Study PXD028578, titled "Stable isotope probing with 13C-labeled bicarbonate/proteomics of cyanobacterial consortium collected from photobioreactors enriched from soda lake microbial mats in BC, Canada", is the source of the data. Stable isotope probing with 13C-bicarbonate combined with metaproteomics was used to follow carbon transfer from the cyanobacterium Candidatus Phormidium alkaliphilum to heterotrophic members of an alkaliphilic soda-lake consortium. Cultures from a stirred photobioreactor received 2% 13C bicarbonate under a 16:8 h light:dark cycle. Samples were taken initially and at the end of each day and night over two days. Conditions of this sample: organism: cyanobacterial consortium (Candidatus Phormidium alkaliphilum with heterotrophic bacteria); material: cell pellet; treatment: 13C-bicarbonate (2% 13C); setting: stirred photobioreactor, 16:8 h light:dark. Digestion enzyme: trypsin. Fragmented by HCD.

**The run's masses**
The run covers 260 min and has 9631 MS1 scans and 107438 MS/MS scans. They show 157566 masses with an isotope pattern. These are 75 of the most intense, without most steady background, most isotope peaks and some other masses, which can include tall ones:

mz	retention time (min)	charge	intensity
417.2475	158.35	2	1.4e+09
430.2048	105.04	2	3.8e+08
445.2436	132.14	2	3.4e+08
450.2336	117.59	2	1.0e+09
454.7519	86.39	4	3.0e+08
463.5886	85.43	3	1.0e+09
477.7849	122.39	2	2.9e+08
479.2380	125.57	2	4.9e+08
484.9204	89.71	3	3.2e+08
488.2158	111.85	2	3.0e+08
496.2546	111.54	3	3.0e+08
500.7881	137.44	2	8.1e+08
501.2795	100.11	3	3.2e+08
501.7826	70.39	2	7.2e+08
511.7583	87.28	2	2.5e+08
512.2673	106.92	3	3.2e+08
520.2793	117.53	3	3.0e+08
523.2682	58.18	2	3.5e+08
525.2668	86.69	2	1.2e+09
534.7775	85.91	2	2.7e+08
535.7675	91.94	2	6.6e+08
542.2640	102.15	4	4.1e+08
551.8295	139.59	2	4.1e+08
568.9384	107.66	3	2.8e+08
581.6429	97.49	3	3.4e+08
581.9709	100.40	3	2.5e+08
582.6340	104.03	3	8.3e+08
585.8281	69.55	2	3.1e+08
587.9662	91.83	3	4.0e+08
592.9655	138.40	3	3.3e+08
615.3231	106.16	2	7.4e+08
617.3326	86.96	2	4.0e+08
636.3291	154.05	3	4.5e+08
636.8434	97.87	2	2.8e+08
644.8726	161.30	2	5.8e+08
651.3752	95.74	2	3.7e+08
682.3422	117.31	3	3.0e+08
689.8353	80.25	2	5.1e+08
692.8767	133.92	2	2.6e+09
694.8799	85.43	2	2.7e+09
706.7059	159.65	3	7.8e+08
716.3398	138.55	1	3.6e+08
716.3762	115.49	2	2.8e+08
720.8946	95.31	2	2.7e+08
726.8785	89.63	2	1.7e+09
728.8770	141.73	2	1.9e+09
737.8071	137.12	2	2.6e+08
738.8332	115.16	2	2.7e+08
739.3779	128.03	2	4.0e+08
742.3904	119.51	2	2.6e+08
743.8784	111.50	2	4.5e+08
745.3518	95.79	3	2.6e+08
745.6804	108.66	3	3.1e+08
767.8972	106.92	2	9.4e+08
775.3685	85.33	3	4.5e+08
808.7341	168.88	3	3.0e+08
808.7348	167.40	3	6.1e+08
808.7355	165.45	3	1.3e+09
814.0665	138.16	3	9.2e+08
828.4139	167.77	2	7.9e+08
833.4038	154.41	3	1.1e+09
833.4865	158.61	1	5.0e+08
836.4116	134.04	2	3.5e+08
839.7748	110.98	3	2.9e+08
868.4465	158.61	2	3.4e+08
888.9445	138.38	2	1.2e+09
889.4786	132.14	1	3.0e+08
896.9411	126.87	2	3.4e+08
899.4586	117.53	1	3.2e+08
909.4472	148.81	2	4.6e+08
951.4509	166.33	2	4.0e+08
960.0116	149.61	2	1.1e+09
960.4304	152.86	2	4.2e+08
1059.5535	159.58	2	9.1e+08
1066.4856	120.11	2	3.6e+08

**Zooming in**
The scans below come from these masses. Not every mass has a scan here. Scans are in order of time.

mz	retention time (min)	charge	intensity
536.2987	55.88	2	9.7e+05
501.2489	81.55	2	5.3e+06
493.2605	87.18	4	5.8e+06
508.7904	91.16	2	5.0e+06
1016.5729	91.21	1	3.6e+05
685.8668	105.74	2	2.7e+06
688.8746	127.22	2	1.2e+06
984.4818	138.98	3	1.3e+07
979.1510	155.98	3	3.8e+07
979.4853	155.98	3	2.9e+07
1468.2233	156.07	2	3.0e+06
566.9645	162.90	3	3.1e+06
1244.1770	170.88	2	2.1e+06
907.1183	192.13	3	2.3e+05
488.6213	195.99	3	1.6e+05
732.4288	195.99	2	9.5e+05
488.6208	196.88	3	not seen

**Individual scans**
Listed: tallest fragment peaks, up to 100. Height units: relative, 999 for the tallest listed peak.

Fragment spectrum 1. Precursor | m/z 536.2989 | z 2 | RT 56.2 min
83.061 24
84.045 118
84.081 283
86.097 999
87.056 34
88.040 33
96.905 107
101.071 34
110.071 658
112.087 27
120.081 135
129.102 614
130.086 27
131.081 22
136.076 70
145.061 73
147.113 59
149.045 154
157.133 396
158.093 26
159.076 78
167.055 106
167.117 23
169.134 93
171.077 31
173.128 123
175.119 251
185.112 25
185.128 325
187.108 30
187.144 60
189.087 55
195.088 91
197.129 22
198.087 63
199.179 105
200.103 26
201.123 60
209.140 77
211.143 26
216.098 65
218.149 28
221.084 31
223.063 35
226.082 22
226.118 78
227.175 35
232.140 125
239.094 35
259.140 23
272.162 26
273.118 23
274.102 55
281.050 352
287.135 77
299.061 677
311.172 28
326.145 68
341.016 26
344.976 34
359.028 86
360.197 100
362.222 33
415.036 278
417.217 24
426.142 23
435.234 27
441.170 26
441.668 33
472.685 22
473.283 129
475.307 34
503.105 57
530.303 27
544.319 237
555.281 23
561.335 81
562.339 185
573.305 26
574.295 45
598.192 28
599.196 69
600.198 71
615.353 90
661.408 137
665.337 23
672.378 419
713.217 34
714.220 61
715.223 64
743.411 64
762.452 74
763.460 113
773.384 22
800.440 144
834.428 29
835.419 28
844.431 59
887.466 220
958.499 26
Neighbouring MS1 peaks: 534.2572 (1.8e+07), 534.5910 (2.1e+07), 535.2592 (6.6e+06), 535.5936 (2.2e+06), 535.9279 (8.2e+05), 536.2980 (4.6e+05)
Ions assigned: no ion series assigned
Top hit: none found

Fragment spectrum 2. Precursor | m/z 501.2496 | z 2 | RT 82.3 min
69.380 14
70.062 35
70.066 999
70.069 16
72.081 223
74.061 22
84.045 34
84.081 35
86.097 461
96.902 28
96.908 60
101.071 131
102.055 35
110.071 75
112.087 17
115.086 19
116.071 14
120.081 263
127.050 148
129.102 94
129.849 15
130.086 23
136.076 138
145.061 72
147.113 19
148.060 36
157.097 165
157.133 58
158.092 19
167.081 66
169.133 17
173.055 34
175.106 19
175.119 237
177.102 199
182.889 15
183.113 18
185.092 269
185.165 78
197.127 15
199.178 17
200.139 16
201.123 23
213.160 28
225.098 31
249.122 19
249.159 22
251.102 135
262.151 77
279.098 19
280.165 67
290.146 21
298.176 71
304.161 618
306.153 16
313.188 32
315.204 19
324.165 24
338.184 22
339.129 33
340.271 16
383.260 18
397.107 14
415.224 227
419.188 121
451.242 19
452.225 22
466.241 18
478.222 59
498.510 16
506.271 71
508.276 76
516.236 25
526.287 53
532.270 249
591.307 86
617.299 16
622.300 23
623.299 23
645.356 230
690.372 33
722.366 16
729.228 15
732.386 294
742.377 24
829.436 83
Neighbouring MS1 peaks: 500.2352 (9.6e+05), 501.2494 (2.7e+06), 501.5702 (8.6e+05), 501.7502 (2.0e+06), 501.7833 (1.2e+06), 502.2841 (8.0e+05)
Ions assigned: 70.066 (P immonium); 304.161 (y2); 86.097 (L/I immonium); 732.386 (y6); 185.092 (int. PS); 532.270 (y4); 175.119 (y1); 645.356 (y5); 415.224 (y7 2+); 157.097 (int. PS-CO); 419.188 (y3); 829.436 (y7); 145.061 (a2); 298.176 (int. PSI); 280.165 (int. PSI-H2O); 167.081 (int. PS-H2O); 526.287 (int. PSILD); 102.055 (E immonium); 173.055 (b2); 84.045 (E-H2O immonium); 339.129 (b4-H2O); 201.123 (int. SI); 158.092 (y1-NH3); 183.113 (int. SI-H2O); 112.087 (R-NH3 immonium)
Top hit: GDPSILDER
Estimated probability: 99%

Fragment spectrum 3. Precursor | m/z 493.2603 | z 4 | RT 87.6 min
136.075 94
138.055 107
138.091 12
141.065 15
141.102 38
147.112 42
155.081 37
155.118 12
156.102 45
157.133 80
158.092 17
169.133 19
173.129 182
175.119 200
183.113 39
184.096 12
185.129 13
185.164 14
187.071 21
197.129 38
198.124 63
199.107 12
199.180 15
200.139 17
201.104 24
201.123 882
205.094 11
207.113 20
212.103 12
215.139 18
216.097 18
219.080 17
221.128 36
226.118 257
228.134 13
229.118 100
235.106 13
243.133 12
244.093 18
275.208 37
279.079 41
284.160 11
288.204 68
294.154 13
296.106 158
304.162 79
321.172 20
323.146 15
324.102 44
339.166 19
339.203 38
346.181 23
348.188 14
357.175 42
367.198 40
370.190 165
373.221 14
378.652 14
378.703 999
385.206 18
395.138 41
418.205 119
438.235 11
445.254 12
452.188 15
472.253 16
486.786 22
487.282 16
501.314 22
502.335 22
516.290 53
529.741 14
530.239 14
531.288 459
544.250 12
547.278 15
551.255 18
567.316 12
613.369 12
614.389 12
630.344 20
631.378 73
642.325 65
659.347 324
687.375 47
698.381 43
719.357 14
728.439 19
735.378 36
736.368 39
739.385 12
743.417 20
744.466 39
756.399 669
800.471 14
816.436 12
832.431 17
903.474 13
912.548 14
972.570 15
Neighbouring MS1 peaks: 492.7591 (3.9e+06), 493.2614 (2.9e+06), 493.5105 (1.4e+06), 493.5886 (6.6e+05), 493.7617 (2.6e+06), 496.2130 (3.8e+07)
Ions assigned: 296.106 (a2); 136.075 (Y immonium); 631.378 (y5); 324.102 (b2); 147.112 (y1); 395.138 (b3); 744.466 (y6); 275.208 (y2); 502.335 (y4); 530.239 (b9 2+ iso1); 529.741 (b9 2+); 912.548 (y8); 613.369 (y5-H2O)
Top hit: C(cam)YALVGHQEPAIENLKK
Estimated probability: 90%
Another precursor seems to contribute: DLPQINER, charge 2, m/z 492.76; its peaks: 175.119 (y1); 229.118 (b2); 304.162 (y2); 418.205 (y3); 531.288 (y4); 567.316 (b5); 659.347 (y5); 756.399 (y6)

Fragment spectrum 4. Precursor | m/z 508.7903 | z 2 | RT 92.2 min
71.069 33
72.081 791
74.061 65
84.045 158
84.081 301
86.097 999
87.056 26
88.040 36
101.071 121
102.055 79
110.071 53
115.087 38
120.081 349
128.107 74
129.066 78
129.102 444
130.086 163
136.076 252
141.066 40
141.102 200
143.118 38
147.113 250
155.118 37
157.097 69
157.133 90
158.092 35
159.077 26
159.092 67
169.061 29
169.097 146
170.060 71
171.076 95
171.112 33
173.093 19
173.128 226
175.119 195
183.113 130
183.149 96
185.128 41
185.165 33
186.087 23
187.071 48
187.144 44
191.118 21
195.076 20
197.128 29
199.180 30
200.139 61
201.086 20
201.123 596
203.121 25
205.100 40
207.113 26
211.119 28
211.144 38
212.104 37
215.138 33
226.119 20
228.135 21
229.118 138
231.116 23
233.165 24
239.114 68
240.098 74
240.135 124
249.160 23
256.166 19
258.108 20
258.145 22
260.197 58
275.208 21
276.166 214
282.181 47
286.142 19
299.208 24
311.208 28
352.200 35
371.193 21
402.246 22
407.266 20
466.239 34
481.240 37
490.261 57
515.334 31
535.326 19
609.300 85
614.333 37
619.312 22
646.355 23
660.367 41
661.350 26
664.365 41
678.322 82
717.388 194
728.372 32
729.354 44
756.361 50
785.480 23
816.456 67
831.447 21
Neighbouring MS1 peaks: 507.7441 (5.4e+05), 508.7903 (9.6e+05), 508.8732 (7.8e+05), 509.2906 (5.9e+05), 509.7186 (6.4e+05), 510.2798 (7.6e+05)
Ions assigned: 86.097 (L/I immonium); 72.081 (V immonium); 201.123 (b2); 173.128 (a2); 276.166 (y2); 175.119 (y1); 717.388 (y7); 183.113 (b2-H2O); 240.135 (int. TVG-H2O); 816.456 (y8); 74.061 (T immonium); 490.261 (y4); 282.181 (b3-H2O); 660.367 (y6); 88.040 (D immonium); 158.092 (y1-NH3); 258.145 (int. TVG); 228.135 (int. GGI)
Top hit: VTVGGIVDTR
Estimated probability: 99%

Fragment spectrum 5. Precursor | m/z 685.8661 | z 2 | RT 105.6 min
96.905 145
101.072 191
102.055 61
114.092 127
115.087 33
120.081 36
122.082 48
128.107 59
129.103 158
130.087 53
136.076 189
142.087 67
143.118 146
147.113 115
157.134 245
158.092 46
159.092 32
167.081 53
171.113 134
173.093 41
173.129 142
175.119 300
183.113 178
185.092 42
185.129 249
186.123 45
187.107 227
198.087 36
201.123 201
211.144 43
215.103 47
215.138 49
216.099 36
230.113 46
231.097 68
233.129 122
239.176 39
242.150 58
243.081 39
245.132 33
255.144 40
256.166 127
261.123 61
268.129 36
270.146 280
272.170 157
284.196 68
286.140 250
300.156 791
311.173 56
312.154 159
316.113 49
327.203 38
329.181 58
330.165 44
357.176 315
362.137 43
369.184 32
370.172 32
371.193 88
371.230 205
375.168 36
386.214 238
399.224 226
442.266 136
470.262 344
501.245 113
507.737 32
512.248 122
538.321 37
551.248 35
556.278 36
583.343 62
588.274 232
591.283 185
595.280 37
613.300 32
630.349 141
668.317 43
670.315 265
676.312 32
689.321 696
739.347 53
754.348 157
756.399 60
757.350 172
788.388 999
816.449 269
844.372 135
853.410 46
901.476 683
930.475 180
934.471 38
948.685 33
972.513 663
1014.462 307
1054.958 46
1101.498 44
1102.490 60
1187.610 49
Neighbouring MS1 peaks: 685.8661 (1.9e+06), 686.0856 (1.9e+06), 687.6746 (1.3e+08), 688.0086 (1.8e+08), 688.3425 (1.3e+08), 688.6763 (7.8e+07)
Ions assigned: 788.388 (y7); 300.156 (b3); 689.321 (y6); 901.476 (y8); 972.513 (y9); 470.262 (b5); 357.176 (int. ADVA); 175.119 (y1); 286.140 (int. ADV); 185.129 (b2); 157.134 (a2); 386.214 (y3); 588.274 (y5); 187.107 (int. DV-CO); 399.224 (b4); 371.230 (a4); 201.123 (int. VT); 183.113 (int. VT-H2O); 272.170 (y2); 143.118 (int. VA-CO); 173.129 (int. VT-CO); 442.266 (a5); 171.113 (int. VA); 501.245 (y4); 284.196 (int. VAI); 583.343 (b6); 215.103 (int. DV); 158.092 (y1-NH3); 255.144 (y2-NH3); 369.184 (y3-NH3)
Top hit: LADVAIVTSDNPR
Estimated probability: 99%

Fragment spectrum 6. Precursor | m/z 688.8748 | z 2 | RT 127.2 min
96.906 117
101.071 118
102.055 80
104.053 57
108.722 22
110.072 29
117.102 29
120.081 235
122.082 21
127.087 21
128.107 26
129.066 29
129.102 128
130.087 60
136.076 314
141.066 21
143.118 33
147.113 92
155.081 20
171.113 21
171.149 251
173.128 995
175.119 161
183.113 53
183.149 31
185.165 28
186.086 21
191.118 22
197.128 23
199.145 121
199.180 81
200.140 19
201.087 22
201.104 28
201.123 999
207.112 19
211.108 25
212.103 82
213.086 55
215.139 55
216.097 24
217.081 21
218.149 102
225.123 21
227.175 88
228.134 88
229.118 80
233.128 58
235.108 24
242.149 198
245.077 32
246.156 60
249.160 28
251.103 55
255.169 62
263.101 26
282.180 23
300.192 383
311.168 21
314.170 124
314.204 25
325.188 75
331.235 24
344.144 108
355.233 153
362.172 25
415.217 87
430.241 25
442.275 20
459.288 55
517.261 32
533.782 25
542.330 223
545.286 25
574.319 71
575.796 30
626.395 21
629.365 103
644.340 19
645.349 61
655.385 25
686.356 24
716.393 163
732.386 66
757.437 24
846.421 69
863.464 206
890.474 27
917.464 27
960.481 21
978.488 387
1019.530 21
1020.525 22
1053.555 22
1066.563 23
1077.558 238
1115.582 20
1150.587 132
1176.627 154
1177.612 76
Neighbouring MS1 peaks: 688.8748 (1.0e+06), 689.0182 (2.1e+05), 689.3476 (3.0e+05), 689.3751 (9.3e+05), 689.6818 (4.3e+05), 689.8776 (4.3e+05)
Ions assigned: 201.123 (b2); 173.128 (a2); 978.488 (y9); 300.192 (b3); 171.149 (int. VV-CO); 1077.558 (y10); 120.081 (F immonium); 542.330 (y5); 863.464 (y8); 716.393 (y7); 1176.627 (y11); 129.102 (y1-H2O); 314.170 (int. VVD); 199.145 (int. VV); 629.365 (y6); 218.149 (y2); 147.113 (y1); 228.134 (int. NI); 212.103 (int. PN); 325.188 (int. PNI); 130.087 (y1-NH3); 183.113 (b2-H2O); 263.101 (int. DF); 314.204 (y3-NH3); 362.172 (int. VDF); 235.108 (int. FS); 331.235 (y3); 282.180 (b3-H2O); 960.481 (y9-H2O); 200.140 (y2-H2O); 207.112 (int. FS-CO)
Top hit: TVVVDFSSPNIAK
Estimated probability: 99%

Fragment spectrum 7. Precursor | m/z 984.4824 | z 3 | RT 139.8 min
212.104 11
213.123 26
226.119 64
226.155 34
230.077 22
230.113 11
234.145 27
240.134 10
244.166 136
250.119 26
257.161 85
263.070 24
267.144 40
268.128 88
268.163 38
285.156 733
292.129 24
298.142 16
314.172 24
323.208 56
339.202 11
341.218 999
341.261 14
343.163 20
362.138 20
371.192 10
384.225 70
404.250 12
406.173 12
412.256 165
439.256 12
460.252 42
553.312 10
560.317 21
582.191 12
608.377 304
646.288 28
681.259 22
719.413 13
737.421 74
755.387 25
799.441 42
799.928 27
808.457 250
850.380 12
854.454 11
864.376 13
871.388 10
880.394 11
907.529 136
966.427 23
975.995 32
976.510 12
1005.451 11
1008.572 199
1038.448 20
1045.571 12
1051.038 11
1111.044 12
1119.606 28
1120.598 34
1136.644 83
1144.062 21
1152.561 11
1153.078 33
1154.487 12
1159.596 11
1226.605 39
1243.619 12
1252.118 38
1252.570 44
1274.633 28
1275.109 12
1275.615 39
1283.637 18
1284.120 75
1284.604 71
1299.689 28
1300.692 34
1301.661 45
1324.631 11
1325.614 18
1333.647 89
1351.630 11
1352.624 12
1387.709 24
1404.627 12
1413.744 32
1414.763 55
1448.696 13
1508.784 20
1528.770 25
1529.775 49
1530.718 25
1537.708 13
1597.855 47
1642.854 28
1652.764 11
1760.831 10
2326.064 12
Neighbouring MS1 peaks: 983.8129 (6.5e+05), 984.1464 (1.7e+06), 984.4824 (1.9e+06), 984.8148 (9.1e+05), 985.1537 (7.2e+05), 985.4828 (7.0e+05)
Ions assigned: 341.218 (y3); 285.156 (b3); 244.166 (y2); 1333.647 (y24 2+); 268.128 (b3-NH3); 257.161 (a3); 1284.120 (y23 2+); 384.225 (b4); 323.208 (y3-H2O); 1301.661 (y24-CH4SO 2+); 267.144 (b3-H2O); 1226.605 (y22 2+); 1275.615 (y23-NH3 2+); 1252.118 (y23-CH4SO 2+); 226.155 (y2-H2O); 1153.078 (y21 2+); 646.288 (b6); 263.070 (int. DM(ox)); 314.172 (int. VVD); 292.129 (int. YQ); 230.077 (int. DN); 343.163 (int. LDN); 362.138 (int. VDM(ox)); 298.142 (int. AEP); 850.380 (b8); 406.173 (int. NYQ); 1275.109 (y23-H2O 2+); 1324.631 (y24-H2O 2+); 212.104 (int. QT-H2O); 230.113 (int. QT); 1051.038 (y19 2+)
Top hit: NAVVDM(ox)GFDTSKLDNYQTVAEPVVPPK with an M+1 precursor
Estimated probability: 90%

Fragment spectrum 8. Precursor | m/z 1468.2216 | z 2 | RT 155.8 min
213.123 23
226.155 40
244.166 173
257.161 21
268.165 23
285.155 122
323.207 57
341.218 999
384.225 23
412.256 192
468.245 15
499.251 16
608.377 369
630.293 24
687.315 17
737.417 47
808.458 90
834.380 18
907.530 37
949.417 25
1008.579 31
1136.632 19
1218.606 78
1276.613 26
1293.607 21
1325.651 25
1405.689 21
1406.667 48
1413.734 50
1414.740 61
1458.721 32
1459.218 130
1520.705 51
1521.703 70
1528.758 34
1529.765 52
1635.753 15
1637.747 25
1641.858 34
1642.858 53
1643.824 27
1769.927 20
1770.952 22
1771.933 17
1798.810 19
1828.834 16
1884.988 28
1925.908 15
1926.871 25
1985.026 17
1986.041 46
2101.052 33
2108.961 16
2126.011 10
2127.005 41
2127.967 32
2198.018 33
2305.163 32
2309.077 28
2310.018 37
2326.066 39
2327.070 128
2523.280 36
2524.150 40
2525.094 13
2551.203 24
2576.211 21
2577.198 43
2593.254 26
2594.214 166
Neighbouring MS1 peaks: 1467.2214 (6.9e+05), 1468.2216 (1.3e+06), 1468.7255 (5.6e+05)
Ions assigned: 341.218 (y3); 244.166 (y2); 2594.214 (b24); 1459.218 (precursor-NH3 2+); 285.155 (b3); 1218.606 (y22 2+); 323.207 (y3-H2O); 1986.041 (y18); 2577.198 (b24-NH3); 226.155 (y2-H2O); 2101.052 (y19); 2305.163 (y21); 1458.721 (precursor-H2O 2+); 1884.988 (y17); 949.417 (b9); 1325.651 (y24 2+); 2551.203 (y23); 630.293 (b6); 384.225 (b4); 257.161 (a3); 2576.211 (b24-H2O); 834.380 (b8); 687.315 (b7); 499.251 (b5)
Top hit: NAVVDMGFDTSKLDNYQTVAEPVVPPK with an M+1 precursor
Estimated probability: 90%

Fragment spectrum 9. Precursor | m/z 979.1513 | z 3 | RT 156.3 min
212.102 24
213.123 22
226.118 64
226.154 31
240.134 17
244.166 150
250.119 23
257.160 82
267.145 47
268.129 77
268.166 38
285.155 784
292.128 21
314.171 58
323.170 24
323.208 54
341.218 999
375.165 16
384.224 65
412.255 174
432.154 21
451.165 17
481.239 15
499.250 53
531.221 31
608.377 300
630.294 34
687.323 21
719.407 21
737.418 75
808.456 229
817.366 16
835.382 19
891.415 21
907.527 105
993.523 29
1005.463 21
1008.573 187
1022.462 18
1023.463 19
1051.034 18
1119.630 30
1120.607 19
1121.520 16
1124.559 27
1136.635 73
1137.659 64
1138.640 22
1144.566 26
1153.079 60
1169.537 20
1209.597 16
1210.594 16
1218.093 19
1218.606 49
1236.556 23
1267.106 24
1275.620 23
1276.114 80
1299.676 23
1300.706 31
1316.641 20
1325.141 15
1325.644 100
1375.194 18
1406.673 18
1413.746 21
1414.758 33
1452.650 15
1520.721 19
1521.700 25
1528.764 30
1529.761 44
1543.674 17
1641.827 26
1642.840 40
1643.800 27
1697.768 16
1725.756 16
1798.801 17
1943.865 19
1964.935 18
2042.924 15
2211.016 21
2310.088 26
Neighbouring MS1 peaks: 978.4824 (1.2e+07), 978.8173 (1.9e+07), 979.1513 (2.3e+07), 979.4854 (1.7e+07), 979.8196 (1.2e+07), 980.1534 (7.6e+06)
Ions assigned: 341.218 (y3); 285.155 (b3); 244.166 (y2); 1325.644 (y24 2+); 257.160 (a3); 1276.114 (y23 2+); 268.129 (b3-NH3); 384.224 (b4); 1153.079 (y21 2+); 314.171 (int. VVD); 323.208 (y3-H2O); 499.250 (b5); 1218.606 (y22 2+); 267.145 (b3-H2O); 630.294 (b6); 226.154 (y2-H2O); 993.523 (y18 2+); 1124.559 (y20 2+); 1144.566 (y21-NH3 2+); 1267.106 (y23-H2O 2+); 687.323 (b7); 292.128 (int. YQ); 1316.641 (y24-H2O 2+); 1375.194 (y25 2+); 1051.034 (y19 2+); 451.165 (int. DMGF); 1209.597 (y22-H2O 2+); 817.366 (b8-NH3); 481.239 (b5-H2O)
Top hit: NAVVDMGFDTSKLDNYQTVAEPVVPPK with an M+1 precursor
Estimated probability: 90%

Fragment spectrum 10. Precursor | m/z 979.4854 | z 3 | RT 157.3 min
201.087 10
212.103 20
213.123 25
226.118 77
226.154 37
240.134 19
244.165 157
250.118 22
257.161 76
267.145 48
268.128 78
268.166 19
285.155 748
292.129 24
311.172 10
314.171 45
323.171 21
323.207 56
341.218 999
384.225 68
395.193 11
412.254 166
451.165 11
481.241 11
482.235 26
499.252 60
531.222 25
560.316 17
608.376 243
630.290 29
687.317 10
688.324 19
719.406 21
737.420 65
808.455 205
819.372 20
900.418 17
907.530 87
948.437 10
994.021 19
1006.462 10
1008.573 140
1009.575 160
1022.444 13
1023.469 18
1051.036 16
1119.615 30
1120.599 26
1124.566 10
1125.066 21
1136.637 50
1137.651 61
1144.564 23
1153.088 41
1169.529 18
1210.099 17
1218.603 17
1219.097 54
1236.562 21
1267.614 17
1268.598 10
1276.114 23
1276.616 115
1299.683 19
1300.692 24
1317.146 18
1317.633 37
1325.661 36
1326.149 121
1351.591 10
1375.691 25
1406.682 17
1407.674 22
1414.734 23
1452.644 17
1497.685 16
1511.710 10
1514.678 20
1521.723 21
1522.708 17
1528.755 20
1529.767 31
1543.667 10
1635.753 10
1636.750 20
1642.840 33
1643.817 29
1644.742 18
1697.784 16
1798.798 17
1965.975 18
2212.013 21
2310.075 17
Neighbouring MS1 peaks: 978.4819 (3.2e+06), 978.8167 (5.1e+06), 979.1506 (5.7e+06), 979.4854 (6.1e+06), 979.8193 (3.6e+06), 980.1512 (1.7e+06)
Ions assigned: 341.218 (y3); 285.155 (b3); 244.165 (y2); 1326.149 (y24 2+); 1276.616 (y23 2+); 268.128 (b3-NH3); 257.161 (a3); 384.225 (b4); 499.252 (b5); 323.207 (y3-H2O); 1219.097 (y22 2+); 267.145 (b3-H2O); 314.171 (int. VVD); 226.154 (y2-H2O); 1317.633 (y24-NH3 2+); 630.290 (b6); 1375.691 (y25 2+); 292.129 (int. YQ); 1144.564 (y21-H2O 2+); 1125.066 (y20 2+); 688.324 (b7 iso1); 994.021 (y18 2+); 1317.146 (y24-H2O 2+); 1267.614 (y23-H2O 2+); 1210.099 (y22-H2O 2+); 451.165 (int. DMGF); 481.241 (b5-H2O); 201.087 (int. AE); 687.317 (b7)
Top hit: NAVVDMGFDTSKLDN(deam)YQTVAEPVVPPK with an M+1 precursor
Estimated probability: 70%
Alternative assignments: NAVVDMGFDTSKLDNYQ(deam)TVAEPVVPPK with an M+1 precursor, probability 15%

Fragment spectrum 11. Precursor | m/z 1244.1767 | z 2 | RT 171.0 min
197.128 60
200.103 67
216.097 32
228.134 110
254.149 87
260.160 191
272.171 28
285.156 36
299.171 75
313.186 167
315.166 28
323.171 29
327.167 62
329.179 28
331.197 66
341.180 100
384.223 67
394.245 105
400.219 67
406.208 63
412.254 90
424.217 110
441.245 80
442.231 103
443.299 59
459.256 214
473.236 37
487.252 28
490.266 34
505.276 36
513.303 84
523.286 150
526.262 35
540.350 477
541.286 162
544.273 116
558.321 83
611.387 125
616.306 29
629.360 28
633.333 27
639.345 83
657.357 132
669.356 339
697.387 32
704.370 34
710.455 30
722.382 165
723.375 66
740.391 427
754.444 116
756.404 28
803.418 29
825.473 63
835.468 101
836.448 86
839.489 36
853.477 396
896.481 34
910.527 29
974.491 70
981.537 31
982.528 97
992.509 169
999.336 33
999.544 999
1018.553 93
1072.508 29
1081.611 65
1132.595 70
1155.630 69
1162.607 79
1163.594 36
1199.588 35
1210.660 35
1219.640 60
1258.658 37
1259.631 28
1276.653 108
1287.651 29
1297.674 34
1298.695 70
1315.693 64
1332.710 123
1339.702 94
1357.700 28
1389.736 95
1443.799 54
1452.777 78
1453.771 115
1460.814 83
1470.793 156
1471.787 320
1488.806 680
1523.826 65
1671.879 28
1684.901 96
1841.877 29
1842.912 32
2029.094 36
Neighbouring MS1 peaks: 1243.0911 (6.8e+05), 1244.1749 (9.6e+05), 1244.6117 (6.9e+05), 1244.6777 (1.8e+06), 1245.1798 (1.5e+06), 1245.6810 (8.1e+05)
Ions assigned: 999.544 (y10); 1488.806 (b14); 1471.787 (b14-NH3); 459.256 (y4); 260.160 (y2); 313.186 (y3-H2O); 1470.793 (b14-H2O); 1332.710 (b12); 754.444 (b7); 1453.771 (y15-NH3 iso1); 442.231 (y4-NH3); 341.180 (int. PVGS); 982.528 (y10-NH3); 1389.736 (b13); 1018.553 (b9); 412.254 (int. VQAI); 254.149 (int. GVP); 1460.814 (a14); 558.321 (y5); 441.245 (y4-H2O); 1452.777 (y15-NH3); 299.171 (int. VQA); 1132.595 (b10); 1155.630 (y12); 400.219 (int. TVQA); 384.223 (b4); 331.197 (y3); 1315.693 (b12-NH3); 1219.640 (b11); 285.156 (int. LNG); 2029.094 (b20); 981.537 (y10-H2O); 803.418 (y8); 329.179 (int. TVQ); 315.166 (int. NSL)
Top hit: VLNGLKETYNSLGVPVGSTVQAIQ
Estimated probability: 99%

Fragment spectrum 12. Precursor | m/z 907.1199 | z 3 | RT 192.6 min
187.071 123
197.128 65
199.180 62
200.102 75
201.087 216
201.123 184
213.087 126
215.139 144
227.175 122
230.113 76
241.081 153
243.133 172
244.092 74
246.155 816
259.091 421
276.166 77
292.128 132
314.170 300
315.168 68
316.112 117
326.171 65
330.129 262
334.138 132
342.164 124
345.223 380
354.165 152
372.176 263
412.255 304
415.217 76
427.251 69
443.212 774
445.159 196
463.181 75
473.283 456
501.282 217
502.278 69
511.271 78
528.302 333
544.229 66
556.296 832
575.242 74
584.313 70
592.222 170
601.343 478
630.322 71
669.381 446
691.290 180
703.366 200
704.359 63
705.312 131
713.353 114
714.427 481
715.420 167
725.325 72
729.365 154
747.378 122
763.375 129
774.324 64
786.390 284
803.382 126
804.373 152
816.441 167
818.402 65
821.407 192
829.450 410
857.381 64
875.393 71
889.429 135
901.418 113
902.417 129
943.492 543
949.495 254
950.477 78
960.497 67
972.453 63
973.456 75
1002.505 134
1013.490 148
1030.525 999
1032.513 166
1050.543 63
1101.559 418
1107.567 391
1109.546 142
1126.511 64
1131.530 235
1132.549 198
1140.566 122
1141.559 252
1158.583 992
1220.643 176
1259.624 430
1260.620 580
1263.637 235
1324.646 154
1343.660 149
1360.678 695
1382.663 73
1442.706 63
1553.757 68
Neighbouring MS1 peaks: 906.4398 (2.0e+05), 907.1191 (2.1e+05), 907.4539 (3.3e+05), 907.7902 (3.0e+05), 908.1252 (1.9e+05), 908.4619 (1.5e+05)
Ions assigned: 1030.525 (y9); 1158.583 (y11); 556.296 (b5); 246.155 (y2); 443.212 (b4); 1360.678 (y13); 1260.620 (y12 iso1); 943.492 (y8); 714.427 (y6); 601.343 (y5); 473.283 (y4); 669.381 (b6); 1259.624 (y12); 259.091 (int. EE); 1101.559 (y10); 829.450 (y7); 345.223 (y3); 528.302 (a5); 314.170 (b3); 786.390 (y15-NH3 2+); 372.176 (int. EEI); 330.129 (int. AEE); 1141.559 (y11-NH3); 201.087 (int. AE); 445.159 (int. GEEE); 201.123 (int. VT); 243.133 (int. EI); 816.441 (b7); 241.081 (int. EE-H2O); 354.165 (int. EEI-H2O); 1343.660 (y13-NH3); 1013.490 (y9-NH3); 215.139 (int. EI-CO); 1002.505 (b9); 334.138 (int. FGE); 187.071 (int. GE); 227.175 (int. II); 1140.566 (y11-H2O); 316.112 (int. GEE); 230.113 (int. TGA); 415.217 (a4); 463.181 (int. FGEE); 630.322 (y12 2+); 584.313 (y5-NH3); 1442.706 (b13-H2O); 199.180 (int. II-CO)
Top hit: IAEEIIFGEEEVTTGASNDLQQVAR
Estimated probability: 50%
Alternative assignments: LAEEIIFGEEEVTTGASNDLQQVAR, probability 50%
Mass alone cannot separate the I and L versions.

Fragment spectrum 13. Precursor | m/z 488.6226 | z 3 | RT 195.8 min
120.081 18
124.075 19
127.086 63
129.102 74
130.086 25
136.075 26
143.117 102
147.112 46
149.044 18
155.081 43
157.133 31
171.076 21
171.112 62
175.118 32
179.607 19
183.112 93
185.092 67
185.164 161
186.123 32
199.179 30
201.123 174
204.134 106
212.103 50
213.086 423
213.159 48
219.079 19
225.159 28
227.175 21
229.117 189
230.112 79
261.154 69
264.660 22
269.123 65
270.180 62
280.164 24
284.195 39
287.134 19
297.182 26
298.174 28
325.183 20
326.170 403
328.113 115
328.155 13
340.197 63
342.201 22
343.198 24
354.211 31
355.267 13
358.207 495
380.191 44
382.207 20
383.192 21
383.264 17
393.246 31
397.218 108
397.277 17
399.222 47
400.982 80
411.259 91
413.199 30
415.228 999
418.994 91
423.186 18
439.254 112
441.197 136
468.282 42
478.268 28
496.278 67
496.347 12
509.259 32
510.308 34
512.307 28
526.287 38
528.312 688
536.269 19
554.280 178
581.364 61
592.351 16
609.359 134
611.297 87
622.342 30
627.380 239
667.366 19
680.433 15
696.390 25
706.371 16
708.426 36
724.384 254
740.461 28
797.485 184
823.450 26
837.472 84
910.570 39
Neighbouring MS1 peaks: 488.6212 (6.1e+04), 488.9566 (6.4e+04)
Ions assigned: 415.228 (y5); 528.312 (y6); 358.207 (y4); 213.086 (int. DP); 326.170 (b3); 724.384 (b7); 627.380 (y7); 229.117 (b2); 797.485 (y9); 554.280 (b5); 201.123 (a2); 185.164 (int. LV-CO); 441.197 (b4); 609.359 (y13-H2O 2+); 328.113 (int. DPD); 439.254 (int. PDLI); 204.134 (y2); 143.117 (int. IG-CO); 837.472 (b8); 129.102 (y1-H2O); 261.154 (y3); 185.092 (int. DP-CO); 496.278 (int. PDLIG); 269.123 (int. GPGG); 127.086 (int. GP-CO); 340.197 (y4-H2O); 171.112 (int. IG); 270.180 (int. GLV); 212.103 (int. GPG); 213.159 (int. LV); 399.222 (int. DLIG); 147.112 (y1); 155.081 (int. GP); 284.195 (int. LIG); 910.570 (y10); 526.287 (a5); 186.123 (y2-H2O); 199.179 (int. LI-CO); 413.199 (a4); 298.174 (a3); 740.461 (y8); 130.086 (y1-NH3); 696.390 (a7); 342.201 (int. DLI); 264.660 (y6 2+); 227.175 (int. LI); 325.183 (int. IGPG); 179.607 (y4 2+); 667.366 (b6); 536.269 (b5-H2O); 423.186 (b4-H2O); 397.277 (int. LIGL); 383.264 (int. IGLV); 706.371 (b7-H2O)
Top hit: IDPDLIGLVIGPGGK
Estimated probability: 99%

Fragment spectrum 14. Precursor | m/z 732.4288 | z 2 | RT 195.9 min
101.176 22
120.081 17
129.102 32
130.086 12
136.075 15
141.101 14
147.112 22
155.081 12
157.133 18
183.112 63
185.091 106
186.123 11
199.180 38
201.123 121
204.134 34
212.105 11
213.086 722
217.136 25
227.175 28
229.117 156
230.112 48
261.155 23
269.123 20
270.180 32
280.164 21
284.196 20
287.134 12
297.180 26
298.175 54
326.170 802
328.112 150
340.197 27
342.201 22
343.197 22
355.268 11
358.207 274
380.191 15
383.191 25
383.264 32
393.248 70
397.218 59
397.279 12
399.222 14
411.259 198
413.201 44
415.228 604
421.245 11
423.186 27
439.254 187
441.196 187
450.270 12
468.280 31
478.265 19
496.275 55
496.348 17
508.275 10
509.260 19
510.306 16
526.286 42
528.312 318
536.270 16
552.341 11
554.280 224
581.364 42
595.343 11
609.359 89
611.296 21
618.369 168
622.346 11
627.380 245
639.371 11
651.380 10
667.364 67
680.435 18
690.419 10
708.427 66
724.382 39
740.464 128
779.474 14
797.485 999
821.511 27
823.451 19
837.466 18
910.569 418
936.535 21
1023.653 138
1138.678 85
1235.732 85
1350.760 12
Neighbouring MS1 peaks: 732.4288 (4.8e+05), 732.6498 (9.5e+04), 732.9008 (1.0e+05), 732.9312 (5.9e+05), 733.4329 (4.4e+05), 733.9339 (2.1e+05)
The same neutral mass as scan 13, at another charge and at about the same time. The peaks in common include scan 13's y3, y4, y5, y6, y7, y8, y9 and y10.
Ions assigned: 797.485 (y9); 326.170 (b3); 213.086 (int. DP); 415.228 (y5); 910.569 (y10); 528.312 (y6); 358.207 (y4); 627.380 (y7); 554.280 (b5); 439.254 (int. PDLI); 441.196 (b4); 618.369 (y13 2+); 229.117 (b2); 328.112 (int. DPD); 1023.653 (y11); 740.464 (y8); 201.123 (a2); 185.091 (int. DP-CO); 609.359 (y13-H2O 2+); 1235.732 (y13); 1138.678 (y12); 667.364 (b6); 496.275 (int. PDLIG); 298.175 (a3); 413.201 (a4); 526.286 (a5); 724.382 (b7); 199.180 (int. LI-CO); 204.134 (y2); 270.180 (int. GLV); 383.264 (int. IGLV); 129.102 (y1-H2O); 227.175 (int. LI); 340.197 (y4-H2O); 423.186 (b4-H2O); 261.155 (y3); 342.201 (int. DLI); 147.112 (y1); 936.535 (b9); 284.196 (int. LIG); 269.123 (int. GPGG); 837.466 (b8); 536.270 (b5-H2O); 399.222 (int. DLIG); 155.081 (int. GP); 130.086 (y1-NH3); 397.279 (int. LIGL); 1350.760 (y14); 639.371 (a6); 186.123 (y2-H2O)
Top hit: IDPDLIGLVIGPGGK
Estimated probability: 99%

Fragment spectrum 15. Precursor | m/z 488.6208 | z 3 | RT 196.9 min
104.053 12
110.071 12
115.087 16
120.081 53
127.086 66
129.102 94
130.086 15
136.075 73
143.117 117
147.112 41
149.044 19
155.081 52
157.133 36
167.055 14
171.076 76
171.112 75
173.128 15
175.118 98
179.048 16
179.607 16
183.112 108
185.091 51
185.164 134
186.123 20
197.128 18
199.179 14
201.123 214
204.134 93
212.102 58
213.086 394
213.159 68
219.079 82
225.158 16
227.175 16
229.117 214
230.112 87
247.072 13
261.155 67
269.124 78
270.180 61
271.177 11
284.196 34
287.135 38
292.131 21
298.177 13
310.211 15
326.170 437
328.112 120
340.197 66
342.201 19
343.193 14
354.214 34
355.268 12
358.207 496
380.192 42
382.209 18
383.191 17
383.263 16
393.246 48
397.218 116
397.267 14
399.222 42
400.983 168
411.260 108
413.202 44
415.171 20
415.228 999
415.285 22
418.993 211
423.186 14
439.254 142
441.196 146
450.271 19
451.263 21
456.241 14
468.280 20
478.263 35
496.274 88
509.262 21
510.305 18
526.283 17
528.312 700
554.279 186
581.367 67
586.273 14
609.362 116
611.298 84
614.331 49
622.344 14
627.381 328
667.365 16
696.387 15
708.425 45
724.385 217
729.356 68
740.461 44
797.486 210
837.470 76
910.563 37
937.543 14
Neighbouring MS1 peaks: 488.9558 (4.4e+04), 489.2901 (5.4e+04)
The same neutral mass as scan 14, at another charge. The peaks in common include that scan's y3, y4, y5, y6, y7, y8, y9 and y10.
Ions assigned: 415.228 (y5); 528.312 (y6); 358.207 (y4); 326.170 (b3); 213.086 (int. DP); 627.381 (y7); 724.385 (b7); 201.123 (a2); 229.117 (b2); 797.486 (y9); 554.279 (b5); 441.196 (b4); 439.254 (int. PDLI); 185.164 (int. LV-CO); 328.112 (int. DPD); 143.117 (int. IG-CO); 609.362 (y13-H2O 2+); 129.102 (y1-H2O); 204.134 (y2); 496.274 (int. PDLIG); 269.124 (int. GPGG); 837.470 (b8); 171.112 (int. IG); 213.159 (int. LV); 261.155 (y3); 127.086 (int. GP-CO); 340.197 (y4-H2O); 270.180 (int. GLV); 212.102 (int. GPG); 155.081 (int. GP); 185.091 (int. DP-CO); 413.202 (a4); 740.461 (y8); 399.222 (int. DLIG); 147.112 (y1); 910.563 (y10); 284.196 (int. LIG); 186.123 (y2-H2O); 342.201 (int. DLI); 526.283 (a5); 179.607 (y4 2+); 383.263 (int. IGLV); 667.365 (b6); 227.175 (int. LI); 696.387 (a7); 130.086 (y1-NH3); 423.186 (b4-H2O); 199.179 (int. LI-CO); 298.177 (a3)
Top hit: IDPDLIGLVIGPGGK
Estimated probability: 99%

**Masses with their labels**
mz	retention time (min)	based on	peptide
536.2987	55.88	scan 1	unlabelled
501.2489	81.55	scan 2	GDPSILDER
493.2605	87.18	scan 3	C(cam)YALVGHQEPAIENLKK
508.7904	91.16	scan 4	VTVGGIVDTR
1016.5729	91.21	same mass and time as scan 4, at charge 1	VTVGGIVDTR
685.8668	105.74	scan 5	LADVAIVTSDNPR
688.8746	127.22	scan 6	TVVVDFSSPNIAK
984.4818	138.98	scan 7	NAVVDM(ox)GFDTSKLDNYQTVAEPVVPPK with an M+1 precursor
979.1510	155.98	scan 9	NAVVDMGFDTSKLDNYQTVAEPVVPPK with an M+1 precursor
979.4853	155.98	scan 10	NAVVDMGFDTSKLDN(deam)YQTVAEPVVPPK with an M+1 precursor (uncertain)
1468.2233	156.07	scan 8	NAVVDMGFDTSKLDNYQTVAEPVVPPK with an M+1 precursor
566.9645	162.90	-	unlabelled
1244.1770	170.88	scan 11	VLNGLKETYNSLGVPVGSTVQAIQ
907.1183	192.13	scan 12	IAEEIIFGEEEVTTGASNDLQQVAR (I or L uncertain)
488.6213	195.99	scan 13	IDPDLIGLVIGPGGK
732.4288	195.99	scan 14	IDPDLIGLVIGPGGK
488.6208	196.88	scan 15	IDPDLIGLVIGPGGK